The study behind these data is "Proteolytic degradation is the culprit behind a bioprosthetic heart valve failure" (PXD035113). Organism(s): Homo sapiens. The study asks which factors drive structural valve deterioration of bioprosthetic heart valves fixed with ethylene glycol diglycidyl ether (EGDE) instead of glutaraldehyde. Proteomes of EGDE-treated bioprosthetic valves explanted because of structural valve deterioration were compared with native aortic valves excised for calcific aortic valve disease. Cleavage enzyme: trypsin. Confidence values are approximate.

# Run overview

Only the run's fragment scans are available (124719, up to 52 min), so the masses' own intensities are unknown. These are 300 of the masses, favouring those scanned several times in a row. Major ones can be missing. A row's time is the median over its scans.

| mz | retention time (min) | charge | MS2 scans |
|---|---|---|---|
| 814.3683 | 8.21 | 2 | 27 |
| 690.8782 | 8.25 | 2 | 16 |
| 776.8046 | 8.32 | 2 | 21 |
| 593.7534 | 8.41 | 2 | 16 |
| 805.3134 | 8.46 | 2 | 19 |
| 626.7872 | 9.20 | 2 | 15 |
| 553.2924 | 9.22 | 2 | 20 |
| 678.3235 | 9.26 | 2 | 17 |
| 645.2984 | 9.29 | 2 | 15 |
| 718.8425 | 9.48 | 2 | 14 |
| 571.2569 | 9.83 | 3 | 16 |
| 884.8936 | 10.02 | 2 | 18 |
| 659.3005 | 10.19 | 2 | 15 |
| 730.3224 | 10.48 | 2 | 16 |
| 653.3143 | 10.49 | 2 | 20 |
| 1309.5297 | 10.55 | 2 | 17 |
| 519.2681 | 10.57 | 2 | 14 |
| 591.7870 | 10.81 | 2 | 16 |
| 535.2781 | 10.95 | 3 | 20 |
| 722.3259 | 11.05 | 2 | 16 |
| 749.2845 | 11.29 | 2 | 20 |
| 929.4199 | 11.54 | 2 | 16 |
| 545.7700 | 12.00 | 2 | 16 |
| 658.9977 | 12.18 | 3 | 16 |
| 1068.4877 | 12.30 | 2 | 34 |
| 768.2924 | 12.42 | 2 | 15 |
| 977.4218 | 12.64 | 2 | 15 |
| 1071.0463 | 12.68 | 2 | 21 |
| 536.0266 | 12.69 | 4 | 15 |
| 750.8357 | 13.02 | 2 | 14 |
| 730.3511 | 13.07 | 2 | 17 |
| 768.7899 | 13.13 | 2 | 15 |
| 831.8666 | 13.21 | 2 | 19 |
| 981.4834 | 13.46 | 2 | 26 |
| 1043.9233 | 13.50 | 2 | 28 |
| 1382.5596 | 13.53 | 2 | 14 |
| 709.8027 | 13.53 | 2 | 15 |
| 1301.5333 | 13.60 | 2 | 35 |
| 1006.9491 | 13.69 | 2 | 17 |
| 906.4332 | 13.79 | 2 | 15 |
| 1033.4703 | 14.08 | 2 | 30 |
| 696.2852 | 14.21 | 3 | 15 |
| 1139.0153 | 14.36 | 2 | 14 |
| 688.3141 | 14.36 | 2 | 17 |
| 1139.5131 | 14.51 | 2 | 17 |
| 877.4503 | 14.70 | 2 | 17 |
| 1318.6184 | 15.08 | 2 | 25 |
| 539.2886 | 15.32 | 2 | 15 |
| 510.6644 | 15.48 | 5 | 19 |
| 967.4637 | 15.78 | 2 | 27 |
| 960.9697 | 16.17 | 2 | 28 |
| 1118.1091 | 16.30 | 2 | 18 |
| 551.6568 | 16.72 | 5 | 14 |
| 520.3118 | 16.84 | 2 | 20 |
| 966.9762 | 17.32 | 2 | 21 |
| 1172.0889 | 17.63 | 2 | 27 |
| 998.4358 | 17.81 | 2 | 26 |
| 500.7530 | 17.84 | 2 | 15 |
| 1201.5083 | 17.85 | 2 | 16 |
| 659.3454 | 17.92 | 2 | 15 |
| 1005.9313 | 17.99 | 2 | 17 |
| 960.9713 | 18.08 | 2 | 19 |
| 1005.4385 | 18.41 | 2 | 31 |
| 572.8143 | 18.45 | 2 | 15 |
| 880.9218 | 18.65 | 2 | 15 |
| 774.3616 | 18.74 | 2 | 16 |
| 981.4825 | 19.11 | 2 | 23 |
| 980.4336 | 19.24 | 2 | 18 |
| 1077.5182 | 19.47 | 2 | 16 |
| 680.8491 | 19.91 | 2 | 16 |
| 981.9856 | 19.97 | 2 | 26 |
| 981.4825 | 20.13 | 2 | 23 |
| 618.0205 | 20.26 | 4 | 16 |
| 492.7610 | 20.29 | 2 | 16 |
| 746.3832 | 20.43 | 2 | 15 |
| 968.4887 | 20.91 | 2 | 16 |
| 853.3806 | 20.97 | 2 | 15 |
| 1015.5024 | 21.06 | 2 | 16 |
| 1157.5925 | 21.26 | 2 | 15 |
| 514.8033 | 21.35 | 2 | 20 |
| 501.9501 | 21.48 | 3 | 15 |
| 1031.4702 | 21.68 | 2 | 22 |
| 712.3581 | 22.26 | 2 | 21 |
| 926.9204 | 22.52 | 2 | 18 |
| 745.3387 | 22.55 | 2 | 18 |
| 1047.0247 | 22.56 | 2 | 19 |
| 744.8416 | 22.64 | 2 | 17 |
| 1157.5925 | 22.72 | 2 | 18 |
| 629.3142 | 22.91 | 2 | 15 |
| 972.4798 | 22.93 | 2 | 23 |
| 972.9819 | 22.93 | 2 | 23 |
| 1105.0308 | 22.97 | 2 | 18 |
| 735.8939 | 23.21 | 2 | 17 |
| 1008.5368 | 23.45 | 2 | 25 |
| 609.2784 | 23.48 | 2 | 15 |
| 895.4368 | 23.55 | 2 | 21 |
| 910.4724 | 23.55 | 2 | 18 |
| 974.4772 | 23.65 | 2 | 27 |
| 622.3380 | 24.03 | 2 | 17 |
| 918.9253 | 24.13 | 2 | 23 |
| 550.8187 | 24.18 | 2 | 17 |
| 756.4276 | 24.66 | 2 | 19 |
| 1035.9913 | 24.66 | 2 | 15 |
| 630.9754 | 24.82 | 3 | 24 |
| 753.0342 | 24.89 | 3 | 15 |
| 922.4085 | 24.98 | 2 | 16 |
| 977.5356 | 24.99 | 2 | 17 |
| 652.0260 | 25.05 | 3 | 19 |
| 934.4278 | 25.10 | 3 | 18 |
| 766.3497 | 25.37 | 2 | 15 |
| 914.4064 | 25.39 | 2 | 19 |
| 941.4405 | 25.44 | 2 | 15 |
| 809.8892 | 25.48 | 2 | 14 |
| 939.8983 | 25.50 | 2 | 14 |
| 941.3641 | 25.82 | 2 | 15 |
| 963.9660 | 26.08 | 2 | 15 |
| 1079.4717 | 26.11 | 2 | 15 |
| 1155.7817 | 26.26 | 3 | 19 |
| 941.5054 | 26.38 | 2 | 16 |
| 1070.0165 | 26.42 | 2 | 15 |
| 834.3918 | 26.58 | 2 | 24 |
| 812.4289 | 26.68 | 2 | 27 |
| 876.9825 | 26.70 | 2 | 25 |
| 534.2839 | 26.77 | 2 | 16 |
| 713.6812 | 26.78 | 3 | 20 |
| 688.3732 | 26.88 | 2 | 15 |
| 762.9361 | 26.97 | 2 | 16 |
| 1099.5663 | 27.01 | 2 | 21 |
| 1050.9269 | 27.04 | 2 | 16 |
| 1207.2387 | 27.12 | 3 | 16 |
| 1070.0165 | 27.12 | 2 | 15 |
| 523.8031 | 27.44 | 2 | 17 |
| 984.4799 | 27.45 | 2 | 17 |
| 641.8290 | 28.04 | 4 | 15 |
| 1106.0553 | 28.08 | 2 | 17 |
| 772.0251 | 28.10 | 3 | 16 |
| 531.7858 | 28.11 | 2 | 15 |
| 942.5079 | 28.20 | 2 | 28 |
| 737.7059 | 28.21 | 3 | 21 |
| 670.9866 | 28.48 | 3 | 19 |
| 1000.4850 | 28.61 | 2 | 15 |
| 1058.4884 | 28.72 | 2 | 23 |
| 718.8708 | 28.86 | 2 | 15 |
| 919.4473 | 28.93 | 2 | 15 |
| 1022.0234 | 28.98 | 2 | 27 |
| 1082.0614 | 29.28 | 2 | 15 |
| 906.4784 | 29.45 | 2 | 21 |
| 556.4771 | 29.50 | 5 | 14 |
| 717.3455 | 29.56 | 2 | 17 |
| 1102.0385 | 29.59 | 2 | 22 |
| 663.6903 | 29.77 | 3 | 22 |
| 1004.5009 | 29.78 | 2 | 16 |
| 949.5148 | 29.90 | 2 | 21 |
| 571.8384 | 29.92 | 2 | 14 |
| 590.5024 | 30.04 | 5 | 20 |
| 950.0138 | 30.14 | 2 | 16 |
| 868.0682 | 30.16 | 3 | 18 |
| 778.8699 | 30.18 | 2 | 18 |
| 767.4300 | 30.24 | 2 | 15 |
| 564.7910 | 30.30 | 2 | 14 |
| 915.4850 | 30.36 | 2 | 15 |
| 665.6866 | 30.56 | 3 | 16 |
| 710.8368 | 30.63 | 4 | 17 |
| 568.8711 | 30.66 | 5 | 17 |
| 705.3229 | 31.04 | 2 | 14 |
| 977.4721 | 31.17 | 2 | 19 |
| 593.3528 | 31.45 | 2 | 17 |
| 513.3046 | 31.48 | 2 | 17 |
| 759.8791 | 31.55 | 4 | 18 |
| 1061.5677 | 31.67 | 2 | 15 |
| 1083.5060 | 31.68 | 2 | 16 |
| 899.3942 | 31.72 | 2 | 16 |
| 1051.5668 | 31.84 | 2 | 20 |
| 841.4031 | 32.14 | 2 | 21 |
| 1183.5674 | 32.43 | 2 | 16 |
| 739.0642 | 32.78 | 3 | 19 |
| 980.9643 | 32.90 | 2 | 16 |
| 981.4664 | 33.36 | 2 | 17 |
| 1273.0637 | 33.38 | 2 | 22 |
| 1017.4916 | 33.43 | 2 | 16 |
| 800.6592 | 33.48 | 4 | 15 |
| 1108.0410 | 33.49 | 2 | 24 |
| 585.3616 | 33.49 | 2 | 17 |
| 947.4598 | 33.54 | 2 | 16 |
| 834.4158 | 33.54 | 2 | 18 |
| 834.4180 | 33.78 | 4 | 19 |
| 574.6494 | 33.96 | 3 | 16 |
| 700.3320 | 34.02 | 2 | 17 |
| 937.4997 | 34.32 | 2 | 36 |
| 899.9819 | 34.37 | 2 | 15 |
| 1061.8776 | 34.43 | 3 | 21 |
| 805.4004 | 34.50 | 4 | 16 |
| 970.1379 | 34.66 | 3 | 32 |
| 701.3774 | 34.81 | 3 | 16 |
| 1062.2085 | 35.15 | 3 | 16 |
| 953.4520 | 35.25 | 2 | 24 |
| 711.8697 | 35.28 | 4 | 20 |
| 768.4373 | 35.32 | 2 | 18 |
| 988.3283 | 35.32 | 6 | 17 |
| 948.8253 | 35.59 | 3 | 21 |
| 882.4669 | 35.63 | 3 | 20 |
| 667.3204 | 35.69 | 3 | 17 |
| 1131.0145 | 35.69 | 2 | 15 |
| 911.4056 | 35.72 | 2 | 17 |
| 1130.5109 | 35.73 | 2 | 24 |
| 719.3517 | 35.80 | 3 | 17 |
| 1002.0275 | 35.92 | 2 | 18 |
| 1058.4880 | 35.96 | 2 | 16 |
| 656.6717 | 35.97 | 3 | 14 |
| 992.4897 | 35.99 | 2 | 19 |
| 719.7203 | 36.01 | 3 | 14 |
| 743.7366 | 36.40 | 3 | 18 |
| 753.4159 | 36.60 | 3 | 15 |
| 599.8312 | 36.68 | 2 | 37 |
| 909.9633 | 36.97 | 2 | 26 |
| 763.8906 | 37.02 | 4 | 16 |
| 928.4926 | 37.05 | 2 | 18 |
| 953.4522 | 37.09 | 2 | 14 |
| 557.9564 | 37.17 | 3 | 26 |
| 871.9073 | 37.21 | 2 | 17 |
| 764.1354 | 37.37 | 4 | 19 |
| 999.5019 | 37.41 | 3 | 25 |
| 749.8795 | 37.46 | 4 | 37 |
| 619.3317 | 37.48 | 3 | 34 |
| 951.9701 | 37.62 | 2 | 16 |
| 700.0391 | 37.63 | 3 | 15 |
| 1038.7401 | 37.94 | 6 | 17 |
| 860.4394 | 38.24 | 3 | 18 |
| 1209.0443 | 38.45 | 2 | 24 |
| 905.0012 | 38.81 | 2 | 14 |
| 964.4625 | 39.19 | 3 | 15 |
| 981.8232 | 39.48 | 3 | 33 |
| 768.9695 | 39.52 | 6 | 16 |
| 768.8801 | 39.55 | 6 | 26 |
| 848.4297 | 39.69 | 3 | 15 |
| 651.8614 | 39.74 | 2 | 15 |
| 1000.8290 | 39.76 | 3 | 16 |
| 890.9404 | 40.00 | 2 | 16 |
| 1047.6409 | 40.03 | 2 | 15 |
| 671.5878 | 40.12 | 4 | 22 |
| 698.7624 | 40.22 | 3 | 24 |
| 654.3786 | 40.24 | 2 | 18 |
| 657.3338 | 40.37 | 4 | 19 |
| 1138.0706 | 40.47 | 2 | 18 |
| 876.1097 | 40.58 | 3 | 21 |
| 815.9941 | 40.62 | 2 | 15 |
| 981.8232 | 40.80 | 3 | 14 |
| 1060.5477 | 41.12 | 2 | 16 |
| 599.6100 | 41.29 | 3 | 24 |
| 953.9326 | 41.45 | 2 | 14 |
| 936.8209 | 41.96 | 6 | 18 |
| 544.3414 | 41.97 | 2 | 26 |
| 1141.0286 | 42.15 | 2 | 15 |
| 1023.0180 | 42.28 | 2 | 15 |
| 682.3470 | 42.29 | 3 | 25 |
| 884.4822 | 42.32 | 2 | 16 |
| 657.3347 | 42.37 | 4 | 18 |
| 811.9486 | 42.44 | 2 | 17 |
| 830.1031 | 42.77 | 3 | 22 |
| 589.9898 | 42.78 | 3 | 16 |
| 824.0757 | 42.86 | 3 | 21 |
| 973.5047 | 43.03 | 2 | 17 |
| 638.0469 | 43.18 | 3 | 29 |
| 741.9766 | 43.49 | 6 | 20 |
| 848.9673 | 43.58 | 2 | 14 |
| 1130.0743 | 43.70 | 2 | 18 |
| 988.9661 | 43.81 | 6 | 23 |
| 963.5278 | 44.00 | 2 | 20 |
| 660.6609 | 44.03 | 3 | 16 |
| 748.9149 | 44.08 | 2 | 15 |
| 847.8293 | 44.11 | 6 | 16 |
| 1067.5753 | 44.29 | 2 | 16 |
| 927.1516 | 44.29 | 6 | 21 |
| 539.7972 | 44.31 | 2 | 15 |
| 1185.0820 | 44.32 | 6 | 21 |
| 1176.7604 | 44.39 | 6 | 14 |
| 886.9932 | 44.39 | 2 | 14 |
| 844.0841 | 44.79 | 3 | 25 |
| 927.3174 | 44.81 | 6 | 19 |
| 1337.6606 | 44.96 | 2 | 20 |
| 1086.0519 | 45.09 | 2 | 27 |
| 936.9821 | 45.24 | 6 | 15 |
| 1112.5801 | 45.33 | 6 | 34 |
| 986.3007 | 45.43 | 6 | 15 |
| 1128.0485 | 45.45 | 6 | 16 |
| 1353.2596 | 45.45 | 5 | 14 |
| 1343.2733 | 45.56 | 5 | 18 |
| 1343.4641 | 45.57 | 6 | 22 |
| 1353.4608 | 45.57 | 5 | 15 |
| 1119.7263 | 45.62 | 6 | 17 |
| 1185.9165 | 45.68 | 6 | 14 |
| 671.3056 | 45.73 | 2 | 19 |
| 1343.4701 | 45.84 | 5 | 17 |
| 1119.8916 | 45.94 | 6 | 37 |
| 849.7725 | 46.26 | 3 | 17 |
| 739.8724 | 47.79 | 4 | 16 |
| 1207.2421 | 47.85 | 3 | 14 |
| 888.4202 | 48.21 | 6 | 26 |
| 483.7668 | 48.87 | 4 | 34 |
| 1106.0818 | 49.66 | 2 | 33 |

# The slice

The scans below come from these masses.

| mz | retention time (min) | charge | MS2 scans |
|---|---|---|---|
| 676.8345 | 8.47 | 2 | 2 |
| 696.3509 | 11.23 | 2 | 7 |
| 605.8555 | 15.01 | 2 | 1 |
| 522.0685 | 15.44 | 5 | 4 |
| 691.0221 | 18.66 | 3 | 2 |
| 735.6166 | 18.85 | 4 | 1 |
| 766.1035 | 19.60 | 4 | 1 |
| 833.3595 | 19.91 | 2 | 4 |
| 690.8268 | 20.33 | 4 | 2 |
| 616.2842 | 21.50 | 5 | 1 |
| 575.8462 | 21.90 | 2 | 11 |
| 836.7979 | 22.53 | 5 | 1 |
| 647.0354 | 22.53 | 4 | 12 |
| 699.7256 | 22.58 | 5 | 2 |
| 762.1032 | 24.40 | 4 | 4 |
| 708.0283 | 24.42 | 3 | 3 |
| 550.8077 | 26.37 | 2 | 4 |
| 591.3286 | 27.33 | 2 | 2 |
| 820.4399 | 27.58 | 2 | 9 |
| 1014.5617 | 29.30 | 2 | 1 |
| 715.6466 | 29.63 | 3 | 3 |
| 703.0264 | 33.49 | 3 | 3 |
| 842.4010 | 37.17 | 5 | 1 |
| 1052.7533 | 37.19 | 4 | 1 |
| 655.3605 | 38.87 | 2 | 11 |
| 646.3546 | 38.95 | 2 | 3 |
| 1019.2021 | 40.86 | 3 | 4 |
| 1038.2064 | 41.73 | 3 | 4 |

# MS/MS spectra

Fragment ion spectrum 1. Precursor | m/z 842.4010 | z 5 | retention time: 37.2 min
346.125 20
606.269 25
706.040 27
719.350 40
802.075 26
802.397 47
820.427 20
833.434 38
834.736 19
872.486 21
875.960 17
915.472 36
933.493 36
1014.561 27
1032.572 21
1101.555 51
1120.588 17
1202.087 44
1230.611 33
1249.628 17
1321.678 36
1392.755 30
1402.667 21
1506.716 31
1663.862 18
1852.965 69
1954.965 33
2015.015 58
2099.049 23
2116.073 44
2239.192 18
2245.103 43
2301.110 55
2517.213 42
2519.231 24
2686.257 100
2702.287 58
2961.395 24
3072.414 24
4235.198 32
Suggested sequence: YFAHSILTVSEEEWNTGQTYTC(cam)VVAHEALPNRVTER
ID confidence: 0.90
Ions assigned: 2702.287 [y(23)], 2015.015 [y(17)], 2301.110 [y(20)], 1101.555 [b(10)-H2O], 2116.073 [y(18)], 719.350 [b(6)], 933.493 [b(8)], 1321.678 [y(11)], 915.472 [b(8)-H2O], 1230.611 [y(32)^3], 1506.716 [b(13)], 1392.755 [y(12)], 1014.561 [b(9)-H2O], 606.269 [b(5)], 3072.414 [y(26)-NH3], 2099.049 [y(18)-NH3], 346.125 [SEE internal], 1249.628 [y(22)-H2O^2], 875.960 [y(15)^2]

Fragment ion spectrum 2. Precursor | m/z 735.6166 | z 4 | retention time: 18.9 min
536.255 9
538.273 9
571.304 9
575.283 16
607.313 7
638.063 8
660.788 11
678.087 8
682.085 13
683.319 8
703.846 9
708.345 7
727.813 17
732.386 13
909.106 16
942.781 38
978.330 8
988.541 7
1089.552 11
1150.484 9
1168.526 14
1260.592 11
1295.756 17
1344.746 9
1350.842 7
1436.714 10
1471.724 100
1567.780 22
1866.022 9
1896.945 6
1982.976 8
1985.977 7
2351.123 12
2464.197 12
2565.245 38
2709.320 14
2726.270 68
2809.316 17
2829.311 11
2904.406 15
Suggested sequence: LTC(cam)TLSSGHSSYAIAWHQQQPEKGPR
ID confidence: 0.70
Not ruled out: none of these [0.30]
Ions assigned: 942.781 [y(25)^3], 2565.245 [y(23)], 2809.316 [y(25)-NH3], 909.106 [y(24)^3], 2464.197 [y(22)], 2351.123 [y(21)], 1982.976 [y(17)]

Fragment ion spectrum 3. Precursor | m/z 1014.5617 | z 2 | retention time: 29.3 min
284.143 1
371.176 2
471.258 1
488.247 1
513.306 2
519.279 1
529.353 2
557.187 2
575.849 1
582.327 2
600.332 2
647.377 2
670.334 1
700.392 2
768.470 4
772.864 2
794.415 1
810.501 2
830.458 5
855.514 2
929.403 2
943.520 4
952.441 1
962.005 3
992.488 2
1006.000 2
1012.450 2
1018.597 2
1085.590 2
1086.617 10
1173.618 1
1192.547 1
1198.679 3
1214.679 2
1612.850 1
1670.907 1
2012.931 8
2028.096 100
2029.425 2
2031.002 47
Suggested sequence: ALKEASMVITESPAALQLR
ID confidence: 0.90
Ions assigned: 830.458 [b(8)], 768.470 [y(7)], 943.520 [b(9)], 1198.679 [y(11)], 855.514 [y(8)], 582.327 [b(6)-H2O], 529.353 [y(4)], 1085.590 [y(10)], 600.332 [b(6)], 513.306 [b(5)], 1173.618 [b(11)], 1612.850 [b(16)]

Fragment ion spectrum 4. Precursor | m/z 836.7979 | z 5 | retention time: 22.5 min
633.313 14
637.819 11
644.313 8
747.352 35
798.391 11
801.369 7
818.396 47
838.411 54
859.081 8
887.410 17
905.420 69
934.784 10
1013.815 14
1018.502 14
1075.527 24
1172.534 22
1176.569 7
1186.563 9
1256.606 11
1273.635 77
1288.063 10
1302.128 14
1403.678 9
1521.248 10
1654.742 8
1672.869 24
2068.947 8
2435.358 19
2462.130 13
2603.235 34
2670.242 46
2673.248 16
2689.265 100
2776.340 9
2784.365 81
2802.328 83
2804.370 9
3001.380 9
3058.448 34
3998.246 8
Suggested sequence: unidentified

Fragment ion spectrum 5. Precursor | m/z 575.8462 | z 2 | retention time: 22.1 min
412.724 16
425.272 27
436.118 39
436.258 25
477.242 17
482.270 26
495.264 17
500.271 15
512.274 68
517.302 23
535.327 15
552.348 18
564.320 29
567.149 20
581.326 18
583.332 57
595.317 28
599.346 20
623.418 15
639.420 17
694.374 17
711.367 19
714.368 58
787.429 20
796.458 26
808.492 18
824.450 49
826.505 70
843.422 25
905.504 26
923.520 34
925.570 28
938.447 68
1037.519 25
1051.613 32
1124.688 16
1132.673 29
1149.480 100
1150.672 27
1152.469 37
Suggested sequence: no reliable match

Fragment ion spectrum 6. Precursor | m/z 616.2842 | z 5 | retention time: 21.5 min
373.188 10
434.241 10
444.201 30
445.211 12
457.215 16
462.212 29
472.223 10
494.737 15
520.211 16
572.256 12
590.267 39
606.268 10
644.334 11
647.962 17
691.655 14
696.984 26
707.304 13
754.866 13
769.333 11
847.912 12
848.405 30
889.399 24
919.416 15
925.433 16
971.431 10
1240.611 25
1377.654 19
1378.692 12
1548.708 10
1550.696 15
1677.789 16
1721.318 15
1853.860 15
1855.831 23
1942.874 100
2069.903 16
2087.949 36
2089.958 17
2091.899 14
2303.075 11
Suggested sequence: SRW(diox)QEGNVFSC(cam)SVMHEALHNHYTQK
ID confidence: 0.40
Not ruled out: none of these [0.60]
Ions assigned: 590.267 [b(4)], 444.201 [b(3)-H2O], 462.212 [b(3)], 696.984 [y(17)^3], 1240.611 [y(10)], 1377.654 [y(11)], 647.962 [y(16)^3], 1677.789 [y(14)-NH3], 919.416 [y(15)-NH3^2], 754.866 [y(12)^2], 572.256 [b(4)-H2O], 847.912 [y(14)^2], 971.431 [y(16)^2]

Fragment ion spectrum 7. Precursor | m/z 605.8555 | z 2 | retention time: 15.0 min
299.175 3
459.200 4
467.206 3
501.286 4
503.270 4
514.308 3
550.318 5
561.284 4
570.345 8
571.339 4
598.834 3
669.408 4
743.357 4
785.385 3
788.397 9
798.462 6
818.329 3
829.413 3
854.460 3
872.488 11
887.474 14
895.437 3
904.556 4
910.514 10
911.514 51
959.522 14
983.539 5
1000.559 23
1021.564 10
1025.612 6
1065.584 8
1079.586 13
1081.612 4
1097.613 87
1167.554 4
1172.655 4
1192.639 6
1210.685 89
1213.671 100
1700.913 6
Suggested sequence: LPIVERPVC(cam)K
ID confidence: 0.85
Not ruled out: LPLVERPVC(cam)K [0.15]
The sequence fits with Ile and with Leu.
Ions assigned, taking the likeliest candidate: 1097.613 [y(9)], 1000.559 [y(8)], 887.474 [y(7)], 1079.586 [y(9)-H2O], 788.397 [y(6)], 983.539 [y(8)-NH3], 904.556 [b(8)], 503.270 [y(4)]

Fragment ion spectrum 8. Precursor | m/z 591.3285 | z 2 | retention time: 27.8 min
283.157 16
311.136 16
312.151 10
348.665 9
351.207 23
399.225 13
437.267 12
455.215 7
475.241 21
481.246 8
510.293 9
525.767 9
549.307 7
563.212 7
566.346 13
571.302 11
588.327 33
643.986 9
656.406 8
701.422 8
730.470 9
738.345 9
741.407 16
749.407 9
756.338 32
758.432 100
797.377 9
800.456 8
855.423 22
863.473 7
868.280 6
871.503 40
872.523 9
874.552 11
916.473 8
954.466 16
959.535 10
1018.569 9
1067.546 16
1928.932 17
Suggested sequence: YFIGLIYHR
ID confidence: 0.99
Ions assigned: 758.432 [y(6)], 871.503 [y(7)], 588.327 [y(4)], 351.207 [y(5)^2], 475.241 [y(3)], 741.407 [y(6)-NH3], 311.136 [b(2)], 571.302 [y(4)-NH3], 1018.569 [y(8)], 701.422 [y(5)], 481.246 [b(4)]

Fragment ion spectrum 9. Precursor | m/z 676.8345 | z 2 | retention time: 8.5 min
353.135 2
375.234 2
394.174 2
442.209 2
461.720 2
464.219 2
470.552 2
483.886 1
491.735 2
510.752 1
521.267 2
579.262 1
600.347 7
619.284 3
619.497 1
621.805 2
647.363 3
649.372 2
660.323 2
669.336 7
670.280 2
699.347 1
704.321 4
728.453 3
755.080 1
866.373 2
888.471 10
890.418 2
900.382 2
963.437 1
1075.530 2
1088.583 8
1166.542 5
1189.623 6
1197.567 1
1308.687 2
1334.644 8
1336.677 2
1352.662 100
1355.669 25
Suggested sequence: YTAEC(cam)KPQVTR
ID confidence: 0.75
Not ruled out: none of these [0.25]
Ions assigned: 1352.662 [precursor], 888.471 [y(7)], 600.347 [y(5)], 1189.623 [y(10)], 728.453 [y(6)], 375.234 [y(3)]

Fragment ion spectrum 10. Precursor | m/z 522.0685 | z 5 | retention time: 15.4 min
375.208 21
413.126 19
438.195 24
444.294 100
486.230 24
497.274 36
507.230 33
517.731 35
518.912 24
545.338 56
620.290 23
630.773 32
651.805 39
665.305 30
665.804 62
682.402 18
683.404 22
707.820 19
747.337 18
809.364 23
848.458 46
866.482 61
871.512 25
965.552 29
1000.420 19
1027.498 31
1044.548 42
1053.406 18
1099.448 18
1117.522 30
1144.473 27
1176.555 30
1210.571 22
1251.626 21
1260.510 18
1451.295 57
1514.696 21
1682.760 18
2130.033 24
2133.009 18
Suggested sequence: (cam)-KPVDEYKDC(cam)HLAQVPSHTVVAR
ID confidence: 0.15
Not ruled out: K(cam)PVDEYKDC(cam)HLAQVPSHTVVAR [0.10]; KPVD(cam)EYKDC(cam)HLAQVPSHTVVAR [0.05]; none of these [0.70]
These differ only in where the modification sits.
Ions assigned, taking the likeliest candidate: 444.294 [y(4)], 866.482 [y(8)], 545.338 [y(5)], 848.458 [y(8)-H2O], 497.274 [b(4)], 665.305 [b(10)^2], 965.552 [y(9)], 413.126 [DC(cam)H internal], 682.402 [y(6)]

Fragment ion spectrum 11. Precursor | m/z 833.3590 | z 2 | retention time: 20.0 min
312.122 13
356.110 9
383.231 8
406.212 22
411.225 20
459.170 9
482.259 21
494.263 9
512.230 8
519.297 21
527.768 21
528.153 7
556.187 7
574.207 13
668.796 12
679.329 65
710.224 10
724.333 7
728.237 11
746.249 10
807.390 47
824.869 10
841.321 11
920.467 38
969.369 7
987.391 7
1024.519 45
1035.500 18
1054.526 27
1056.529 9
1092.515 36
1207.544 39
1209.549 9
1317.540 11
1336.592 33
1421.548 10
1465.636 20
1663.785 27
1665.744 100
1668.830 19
Suggested sequence: EAEEDGDLQC(cam)LC(cam)VK
ID confidence: 0.99
Ions assigned: 679.329 [y(5)], 807.390 [y(6)], 1207.544 [y(10)], 920.467 [y(7)], 1092.515 [y(9)], 1336.592 [y(11)], 406.212 [y(3)], 519.297 [y(4)], 1465.636 [y(12)], 1035.500 [y(8)], 574.207 [b(5)], 312.122 [b(3)-H2O], 668.796 [y(11)^2], 841.321 [b(8)-H2O], 728.237 [b(7)-H2O], 746.249 [b(7)], 459.170 [b(4)], 969.369 [b(9)-H2O], 556.187 [b(5)-H2O], 987.391 [b(9)]

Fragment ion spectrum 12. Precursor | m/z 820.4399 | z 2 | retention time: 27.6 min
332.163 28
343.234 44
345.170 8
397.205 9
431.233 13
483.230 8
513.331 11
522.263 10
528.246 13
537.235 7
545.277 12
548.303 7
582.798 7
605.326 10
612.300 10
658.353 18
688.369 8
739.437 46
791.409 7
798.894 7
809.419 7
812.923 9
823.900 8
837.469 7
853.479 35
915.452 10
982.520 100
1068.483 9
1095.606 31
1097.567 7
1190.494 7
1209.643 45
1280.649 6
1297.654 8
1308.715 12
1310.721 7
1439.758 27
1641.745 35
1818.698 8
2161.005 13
Suggested sequence: TVMVNIENPEGIPVK
ID confidence: 0.99
Ions assigned: 982.520 [y(9)], 739.437 [y(7)], 1209.643 [y(11)], 343.234 [y(3)], 853.479 [y(8)], 1095.606 [y(10)], 332.163 [b(3)], 1439.758 [y(13)], 658.353 [b(6)], 431.233 [b(4)], 528.246 [b(5)-NH3], 545.277 [b(5)], 1308.715 [y(12)], 605.326 [y(11)^2], 397.205 [PEGI internal], 1297.654 [b(12)], 548.303 [y(10)^2]

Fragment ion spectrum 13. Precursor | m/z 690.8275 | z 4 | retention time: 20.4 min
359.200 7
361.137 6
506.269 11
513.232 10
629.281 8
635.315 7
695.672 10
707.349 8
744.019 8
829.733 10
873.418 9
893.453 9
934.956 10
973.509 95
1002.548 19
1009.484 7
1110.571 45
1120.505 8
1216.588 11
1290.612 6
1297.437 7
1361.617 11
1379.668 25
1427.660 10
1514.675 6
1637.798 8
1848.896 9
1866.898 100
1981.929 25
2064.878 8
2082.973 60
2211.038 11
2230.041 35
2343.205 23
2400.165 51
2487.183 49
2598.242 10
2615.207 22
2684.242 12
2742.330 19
Suggested sequence: GSESGIFTN(deam)TKESSSHHPGIAEFPSR
ID confidence: 0.75
Not ruled out: none of these [0.25]
Ions assigned: 1866.898 [y(17)], 973.509 [y(9)], 2082.973 [y(19)], 2400.165 [y(22)], 2487.183 [y(23)], 1110.571 [y(10)], 2230.041 [y(20)], 1981.929 [y(18)], 506.269 [y(4)], 829.733 [y(23)^3], 2598.242 [y(24)-H2O], 513.232 [b(6)-H2O], 1848.896 [y(17)-H2O], 744.019 [y(20)^3], 359.200 [y(3)], 635.315 [y(5)], 361.137 [b(4)]

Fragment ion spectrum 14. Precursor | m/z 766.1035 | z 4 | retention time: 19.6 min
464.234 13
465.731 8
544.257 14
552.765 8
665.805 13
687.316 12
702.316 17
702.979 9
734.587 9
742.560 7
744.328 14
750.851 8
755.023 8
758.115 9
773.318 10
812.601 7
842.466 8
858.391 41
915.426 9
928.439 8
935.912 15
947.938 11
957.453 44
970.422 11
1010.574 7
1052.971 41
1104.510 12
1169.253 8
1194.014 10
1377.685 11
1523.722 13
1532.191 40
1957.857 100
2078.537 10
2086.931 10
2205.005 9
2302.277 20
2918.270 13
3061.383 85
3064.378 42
Suggested sequence: SRWQEGNVFSC(cam)SVM(ox)HEALHNHYTQK
ID confidence: 0.90
Ions assigned: 1957.857 [y(16)], 3061.383 [precursor], 957.453 [b(8)], 858.391 [b(7)], 1052.971 [y(17)^2], 702.316 [y(17)^3], 935.912 [y(15)^2], 744.328 [b(6)], 544.257 [b(9)-NH3^2], 464.234 [y(7)^2], 1104.510 [b(9)], 687.316 [b(5)], 970.422 [y(16)-H2O^2], 1377.685 [y(11)], 2086.931 [y(17)-H2O], 552.765 [b(9)^2]

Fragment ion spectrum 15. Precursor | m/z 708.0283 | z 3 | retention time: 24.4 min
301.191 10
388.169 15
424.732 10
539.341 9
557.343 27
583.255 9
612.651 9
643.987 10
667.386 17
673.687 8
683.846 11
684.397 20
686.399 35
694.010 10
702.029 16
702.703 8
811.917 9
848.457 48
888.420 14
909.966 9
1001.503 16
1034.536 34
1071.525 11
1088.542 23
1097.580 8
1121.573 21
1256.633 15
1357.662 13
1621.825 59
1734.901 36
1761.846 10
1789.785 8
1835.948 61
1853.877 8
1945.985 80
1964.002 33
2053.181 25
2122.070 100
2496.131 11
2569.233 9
Suggested sequence: no reliable match

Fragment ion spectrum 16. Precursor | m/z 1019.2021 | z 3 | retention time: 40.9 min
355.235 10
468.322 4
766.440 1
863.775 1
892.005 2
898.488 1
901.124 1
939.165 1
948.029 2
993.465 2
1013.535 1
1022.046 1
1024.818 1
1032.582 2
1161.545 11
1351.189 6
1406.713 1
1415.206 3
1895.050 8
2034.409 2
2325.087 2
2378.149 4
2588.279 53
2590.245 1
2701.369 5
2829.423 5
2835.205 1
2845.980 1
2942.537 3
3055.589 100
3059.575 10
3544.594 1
Suggested sequence: LLQLPLGFLYVHHTYVPAPPC(cam)TDFTR
ID confidence: 0.90
Ions assigned: 3055.589 [precursor], 2588.279 [y(22)], 1161.545 [y(10)], 355.235 [b(3)], 1895.050 [b(16)], 1351.189 [y(23)^2], 2829.423 [y(24)], 2701.369 [y(23)], 468.322 [b(4)], 2378.149 [y(20)], 1415.206 [y(24)^2], 2942.537 [y(25)], 993.465 [y(8)], 948.029 [b(16)^2], 1406.713 [y(24)-NH3^2], 1013.535 [precursor-NH3^3], 898.488 [b(15)^2], 766.440 [b(13)^2], 901.124 [y(23)^3]

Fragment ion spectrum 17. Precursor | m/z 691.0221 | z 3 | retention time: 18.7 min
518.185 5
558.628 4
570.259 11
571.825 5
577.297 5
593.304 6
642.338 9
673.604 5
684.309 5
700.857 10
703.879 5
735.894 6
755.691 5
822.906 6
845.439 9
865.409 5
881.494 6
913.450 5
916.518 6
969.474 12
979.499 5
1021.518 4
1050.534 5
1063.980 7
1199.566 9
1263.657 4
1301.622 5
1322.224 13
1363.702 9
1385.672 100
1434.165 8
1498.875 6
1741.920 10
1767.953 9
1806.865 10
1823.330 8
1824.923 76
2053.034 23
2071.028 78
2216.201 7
Suggested sequence: FVHTSVHGVGHSFVQSAFK
ID confidence: 0.60
Not ruled out: none of these [0.40]
Ions assigned: 1824.923 [y(17)], 700.857 [y(13)^2], 1050.534 [y(9)], 1021.518 [b(10)], 1263.657 [y(12)]

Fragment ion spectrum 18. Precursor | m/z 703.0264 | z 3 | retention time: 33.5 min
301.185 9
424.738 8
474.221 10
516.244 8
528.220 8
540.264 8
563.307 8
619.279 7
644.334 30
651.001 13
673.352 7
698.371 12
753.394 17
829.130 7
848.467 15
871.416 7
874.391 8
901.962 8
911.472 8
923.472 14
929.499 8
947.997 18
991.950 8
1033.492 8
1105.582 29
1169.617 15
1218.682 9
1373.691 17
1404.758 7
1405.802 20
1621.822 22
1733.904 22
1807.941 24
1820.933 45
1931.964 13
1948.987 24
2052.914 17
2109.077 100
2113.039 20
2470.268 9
Suggested sequence: ASQSIN(deam)TWLAWYQQKPGK
ID confidence: 0.85
Not ruled out: ASQ(deam)SINTWLAWYQQKPGK [0.10]
These differ only in where the modification sits.
Ions assigned, taking the likeliest candidate: 1820.933 [y(15)], 1105.582 [y(9)], 1948.987 [y(16)], 1733.904 [y(14)], 753.394 [y(12)^2], 848.467 [y(7)], 1931.964 [y(16)-NH3], 301.185 [y(3)], 1218.682 [y(10)], 901.962 [y(15)-H2O^2], 424.738 [y(7)^2], 516.244 [IN(deam)TW internal], 1404.758 [y(11)]

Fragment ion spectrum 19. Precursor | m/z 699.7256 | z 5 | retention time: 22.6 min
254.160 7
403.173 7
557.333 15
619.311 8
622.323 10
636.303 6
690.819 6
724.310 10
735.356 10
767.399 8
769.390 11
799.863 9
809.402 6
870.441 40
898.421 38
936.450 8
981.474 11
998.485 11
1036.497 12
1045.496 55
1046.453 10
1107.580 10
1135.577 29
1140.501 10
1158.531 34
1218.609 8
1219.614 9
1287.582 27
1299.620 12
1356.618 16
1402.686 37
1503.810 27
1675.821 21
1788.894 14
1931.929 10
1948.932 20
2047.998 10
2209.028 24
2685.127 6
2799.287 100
Suggested sequence: RPHETGGYM(ox)LEC(cam)VC(cam)LGN(deam)GKGEWTC(cam)KPIAEK
ID confidence: 0.75
Not ruled out: none of these [0.25]
Ions assigned: 2799.287 [y(24)-H2O], 898.421 [b(8)], 1158.531 [b(10)], 1287.582 [b(11)], 1675.821 [y(15)], 1948.932 [y(17)], 557.333 [y(5)], 1788.894 [y(16)], 1931.929 [y(17)-NH3], 724.310 [b(12)^2], 735.356 [b(7)], 2047.998 [y(18)], 254.160 [b(2)]

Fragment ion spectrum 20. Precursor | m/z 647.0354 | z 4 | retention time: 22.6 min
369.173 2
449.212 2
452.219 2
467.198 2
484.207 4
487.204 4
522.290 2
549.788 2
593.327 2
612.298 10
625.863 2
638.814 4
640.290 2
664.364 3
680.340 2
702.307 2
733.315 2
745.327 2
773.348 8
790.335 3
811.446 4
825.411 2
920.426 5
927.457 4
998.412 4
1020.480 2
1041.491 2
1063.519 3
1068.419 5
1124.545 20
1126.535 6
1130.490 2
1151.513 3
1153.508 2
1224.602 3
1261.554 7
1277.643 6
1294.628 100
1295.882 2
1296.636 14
Suggested sequence: unassigned

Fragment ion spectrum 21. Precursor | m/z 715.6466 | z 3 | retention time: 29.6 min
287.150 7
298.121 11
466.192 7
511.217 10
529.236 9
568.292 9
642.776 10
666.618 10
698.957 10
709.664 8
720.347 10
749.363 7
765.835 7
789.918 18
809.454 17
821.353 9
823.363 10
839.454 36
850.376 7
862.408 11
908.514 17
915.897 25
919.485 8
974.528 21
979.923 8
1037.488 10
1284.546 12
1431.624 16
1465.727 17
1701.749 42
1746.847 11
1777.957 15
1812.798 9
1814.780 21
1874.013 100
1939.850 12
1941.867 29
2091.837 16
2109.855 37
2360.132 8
Suggested sequence: WQEGNVFSC(cam)SVMHEALHN
ID confidence: 0.90
Ions assigned: 1701.749 [y(15)], 915.897 [y(16)^2], 1431.624 [y(12)], 1284.546 [y(11)], 298.121 [b(2)-NH3], 642.776 [y(11)^2], 720.347 [y(6)], 1037.488 [y(9)], 1812.798 [y(16)-H2O], 979.923 [y(17)^2], 287.150 [a(2)], 765.835 [y(13)^2]

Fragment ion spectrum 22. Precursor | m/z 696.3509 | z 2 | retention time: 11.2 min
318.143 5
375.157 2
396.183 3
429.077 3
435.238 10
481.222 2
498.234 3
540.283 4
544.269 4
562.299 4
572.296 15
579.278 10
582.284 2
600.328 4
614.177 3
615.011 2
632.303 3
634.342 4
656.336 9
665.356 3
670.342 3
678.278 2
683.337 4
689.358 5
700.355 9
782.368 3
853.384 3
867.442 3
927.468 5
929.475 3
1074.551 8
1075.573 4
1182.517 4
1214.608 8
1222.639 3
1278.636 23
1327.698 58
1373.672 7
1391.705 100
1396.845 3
Suggested sequence: LGM(ox)FNIQHC(cam)KK
ID confidence: 0.99
Ions assigned: 572.296 [y(4)], 435.238 [y(3)], 700.355 [y(5)], 1074.551 [y(8)], 1214.608 [y(10)-CH4SO]

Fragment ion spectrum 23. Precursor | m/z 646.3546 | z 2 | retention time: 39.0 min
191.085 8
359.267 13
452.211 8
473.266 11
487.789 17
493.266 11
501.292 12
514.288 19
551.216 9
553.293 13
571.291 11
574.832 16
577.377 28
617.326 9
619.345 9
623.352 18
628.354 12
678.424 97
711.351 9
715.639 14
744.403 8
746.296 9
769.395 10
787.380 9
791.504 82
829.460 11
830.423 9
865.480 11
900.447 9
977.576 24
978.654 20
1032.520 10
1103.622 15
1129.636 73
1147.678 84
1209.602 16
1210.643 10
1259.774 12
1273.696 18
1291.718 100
Suggested sequence: GSST(-h2o)WLTAFVLK
ID confidence: 0.35
Not ruled out: GSS(-h2o)TWLTAFVLK [0.30]; GS(-h2o)STWLTAFVLK [0.20]
These differ only in where the modification sits.
Ions assigned, taking the likeliest candidate: 1291.718 [precursor], 678.424 [y(6)], 791.504 [y(7)], 1129.636 [y(10)-H2O], 577.377 [y(5)], 977.576 [y(8)], 359.267 [y(3)], 1032.520 [b(10)]

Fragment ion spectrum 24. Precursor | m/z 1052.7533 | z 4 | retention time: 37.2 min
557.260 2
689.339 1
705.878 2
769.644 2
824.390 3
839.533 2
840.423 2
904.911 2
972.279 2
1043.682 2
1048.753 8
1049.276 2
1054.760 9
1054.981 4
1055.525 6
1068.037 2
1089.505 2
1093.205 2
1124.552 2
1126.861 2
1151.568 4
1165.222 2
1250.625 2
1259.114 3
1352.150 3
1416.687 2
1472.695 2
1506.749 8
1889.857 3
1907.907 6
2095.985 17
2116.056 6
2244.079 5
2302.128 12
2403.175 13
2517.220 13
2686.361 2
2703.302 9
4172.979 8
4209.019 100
Suggested sequence: YFAHSILTVSEEEWNTGQTYTC(cam)VVAHEALPNRVTER
ID confidence: 0.60
Not ruled out: none of these [0.40]
Ions assigned: 2116.056 [y(18)], 1907.907 [b(16)], 2244.079 [y(19)], 1889.857 [b(16)-H2O], 689.339 [b(12)^2]

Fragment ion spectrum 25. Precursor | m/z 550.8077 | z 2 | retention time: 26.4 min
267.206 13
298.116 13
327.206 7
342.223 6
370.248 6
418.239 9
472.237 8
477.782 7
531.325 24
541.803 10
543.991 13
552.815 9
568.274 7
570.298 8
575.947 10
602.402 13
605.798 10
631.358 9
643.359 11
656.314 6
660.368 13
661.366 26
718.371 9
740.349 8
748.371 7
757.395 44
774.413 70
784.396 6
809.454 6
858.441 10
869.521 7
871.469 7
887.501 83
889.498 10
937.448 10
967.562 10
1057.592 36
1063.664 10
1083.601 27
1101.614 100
Suggested sequence: (carb)-GILNEIKDR
ID confidence: 0.70
Not ruled out: none of these [0.30]
Ions assigned: 887.501 [y(7)], 774.413 [y(6)], 757.395 [y(6)-NH3], 531.325 [y(4)], 660.368 [y(5)], 541.803 [precursor-H2O^2], 418.239 [y(3)], 570.298 [b(5)], 327.206 [b(3)]

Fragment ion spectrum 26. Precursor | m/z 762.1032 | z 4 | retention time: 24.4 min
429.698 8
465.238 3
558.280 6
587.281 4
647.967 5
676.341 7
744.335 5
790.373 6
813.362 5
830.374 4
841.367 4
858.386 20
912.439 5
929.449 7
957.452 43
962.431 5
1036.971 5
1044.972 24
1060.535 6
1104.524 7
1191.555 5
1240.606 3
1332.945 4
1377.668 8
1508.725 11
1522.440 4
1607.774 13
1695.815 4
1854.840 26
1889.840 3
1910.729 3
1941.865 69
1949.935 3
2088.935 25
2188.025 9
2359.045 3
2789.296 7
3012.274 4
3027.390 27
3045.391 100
Relative to scan 14, this peptide measures about 16.00 Da lighter. Recurring here: that scan's b(6), b(7), b(8), b(9) and y(11). Moved by the same mass, divided by the ion's charge: scan 14's y(16) to 1941.865, y(17)^2 to 1044.972.
Suggested sequence: SRWQEGNVFSC(cam)SVMHEALHNHYTQK
ID confidence: 0.99
Ions assigned: 3045.391 [precursor], 1941.865 [y(16)], 957.452 [b(8)], 1854.840 [y(15)], 2088.935 [y(17)], 1044.972 [y(17)^2], 858.386 [b(7)], 1607.774 [y(13)], 2188.025 [y(18)], 1377.668 [y(11)], 429.698 [b(7)^2], 676.341 [y(5)], 1104.524 [b(9)], 558.280 [b(4)], 1191.555 [b(10)], 647.967 [y(16)^3], 744.335 [b(6)], 962.431 [y(16)-H2O^2], 841.367 [b(7)-NH3], 587.281 [b(10)-H2O^2], 2359.045 [y(20)], 1240.606 [y(10)]

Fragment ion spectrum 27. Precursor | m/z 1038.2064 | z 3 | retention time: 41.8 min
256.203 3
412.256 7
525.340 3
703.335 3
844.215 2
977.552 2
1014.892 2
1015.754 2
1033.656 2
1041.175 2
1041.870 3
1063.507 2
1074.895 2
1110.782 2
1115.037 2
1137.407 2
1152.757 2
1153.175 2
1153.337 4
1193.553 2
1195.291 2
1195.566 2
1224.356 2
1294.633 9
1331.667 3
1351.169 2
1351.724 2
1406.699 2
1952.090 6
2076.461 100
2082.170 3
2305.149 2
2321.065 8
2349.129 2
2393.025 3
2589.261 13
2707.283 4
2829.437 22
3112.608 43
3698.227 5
Suggested sequence: (cam)-LLQLPLGFLYVHHTYVPAPPC(cam)TDFTR
ID confidence: 0.30
Not ruled out: none of these [0.70]
Ions assigned: 3112.608 [precursor], 2829.437 [y(24)], 1294.633 [y(22)^2], 412.256 [b(3)], 1952.090 [b(16)], 525.340 [b(4)], 703.335 [y(12)-H2O^2], 256.203 [a(2)], 1351.169 [y(23)^2], 1406.699 [y(24)-NH3^2]

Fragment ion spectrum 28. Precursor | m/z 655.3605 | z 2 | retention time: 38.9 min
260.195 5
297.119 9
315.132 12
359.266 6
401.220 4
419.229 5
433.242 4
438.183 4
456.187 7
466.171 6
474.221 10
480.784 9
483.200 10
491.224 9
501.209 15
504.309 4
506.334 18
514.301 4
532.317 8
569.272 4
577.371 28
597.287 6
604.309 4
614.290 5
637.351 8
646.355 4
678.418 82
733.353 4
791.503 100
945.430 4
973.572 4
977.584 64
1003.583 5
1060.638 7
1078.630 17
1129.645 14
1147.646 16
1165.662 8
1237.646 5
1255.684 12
Suggested sequence: GSSTWLTAFVLK
ID confidence: 0.99
Ions assigned: 791.503 [y(7)], 678.418 [y(6)], 977.584 [y(8)], 577.371 [y(5)], 506.334 [y(4)], 1078.630 [y(9)], 1147.646 [y(10)-H2O], 501.209 [b(5)-H2O], 315.132 [b(4)-H2O], 480.784 [y(8)-NH3^2], 1165.662 [y(10)], 359.266 [y(3)], 260.195 [y(2)], 419.229 [TAFV internal], 614.290 [b(6)-H2O], 401.220 [TWL internal], 646.355 [precursor-H2O^2], 733.353 [b(7)], 433.242 [LTAF internal]

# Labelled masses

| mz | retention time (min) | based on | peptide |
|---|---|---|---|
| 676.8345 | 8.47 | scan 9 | YTAEC(cam)KPQVTR (uncertain) |
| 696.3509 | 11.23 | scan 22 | LGM(ox)FNIQHC(cam)KK |
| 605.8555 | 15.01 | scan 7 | LPIVERPVC(cam)K |
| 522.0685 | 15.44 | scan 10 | (cam)-KPVDEYKDC(cam)HLAQVPSHTVVAR (only a guess) |
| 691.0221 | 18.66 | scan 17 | FVHTSVHGVGHSFVQSAFK (uncertain) |
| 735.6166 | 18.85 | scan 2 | LTC(cam)TLSSGHSSYAIAWHQQQPEKGPR (uncertain) |
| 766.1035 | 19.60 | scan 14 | SRWQEGNVFSC(cam)SVM(ox)HEALHNHYTQK |
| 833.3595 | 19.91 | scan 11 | EAEEDGDLQC(cam)LC(cam)VK |
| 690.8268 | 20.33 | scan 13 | GSESGIFTN(deam)TKESSSHHPGIAEFPSR (uncertain) |
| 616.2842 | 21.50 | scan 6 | SRW(diox)QEGNVFSC(cam)SVMHEALHNHYTQK (only a guess) |
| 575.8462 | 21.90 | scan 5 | unlabelled |
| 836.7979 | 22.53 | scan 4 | unlabelled |
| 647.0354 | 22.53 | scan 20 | unlabelled |
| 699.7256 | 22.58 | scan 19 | RPHETGGYM(ox)LEC(cam)VC(cam)LGN(deam)GKGEWTC(cam)KPIAEK (uncertain) |
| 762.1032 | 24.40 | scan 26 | SRWQEGNVFSC(cam)SVMHEALHNHYTQK |
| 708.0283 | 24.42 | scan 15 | unlabelled |
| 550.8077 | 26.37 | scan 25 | (carb)-GILNEIKDR (uncertain) |
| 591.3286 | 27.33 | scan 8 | YFIGLIYHR |
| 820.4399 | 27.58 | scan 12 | TVMVNIENPEGIPVK |
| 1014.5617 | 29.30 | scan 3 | ALKEASMVITESPAALQLR |
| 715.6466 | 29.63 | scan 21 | WQEGNVFSC(cam)SVMHEALHN |
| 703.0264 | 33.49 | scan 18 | ASQSIN(deam)TWLAWYQQKPGK (site uncertain) |
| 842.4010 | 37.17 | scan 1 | YFAHSILTVSEEEWNTGQTYTC(cam)VVAHEALPNRVTER |
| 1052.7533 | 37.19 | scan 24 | YFAHSILTVSEEEWNTGQTYTC(cam)VVAHEALPNRVTER (uncertain) |
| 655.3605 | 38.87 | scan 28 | GSSTWLTAFVLK |
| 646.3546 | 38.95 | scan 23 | GSST(-h2o)WLTAFVLK (site uncertain) |
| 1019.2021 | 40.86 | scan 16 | LLQLPLGFLYVHHTYVPAPPC(cam)TDFTR |
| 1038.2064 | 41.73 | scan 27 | (cam)-LLQLPLGFLYVHHTYVPAPPC(cam)TDFTR (only a guess) |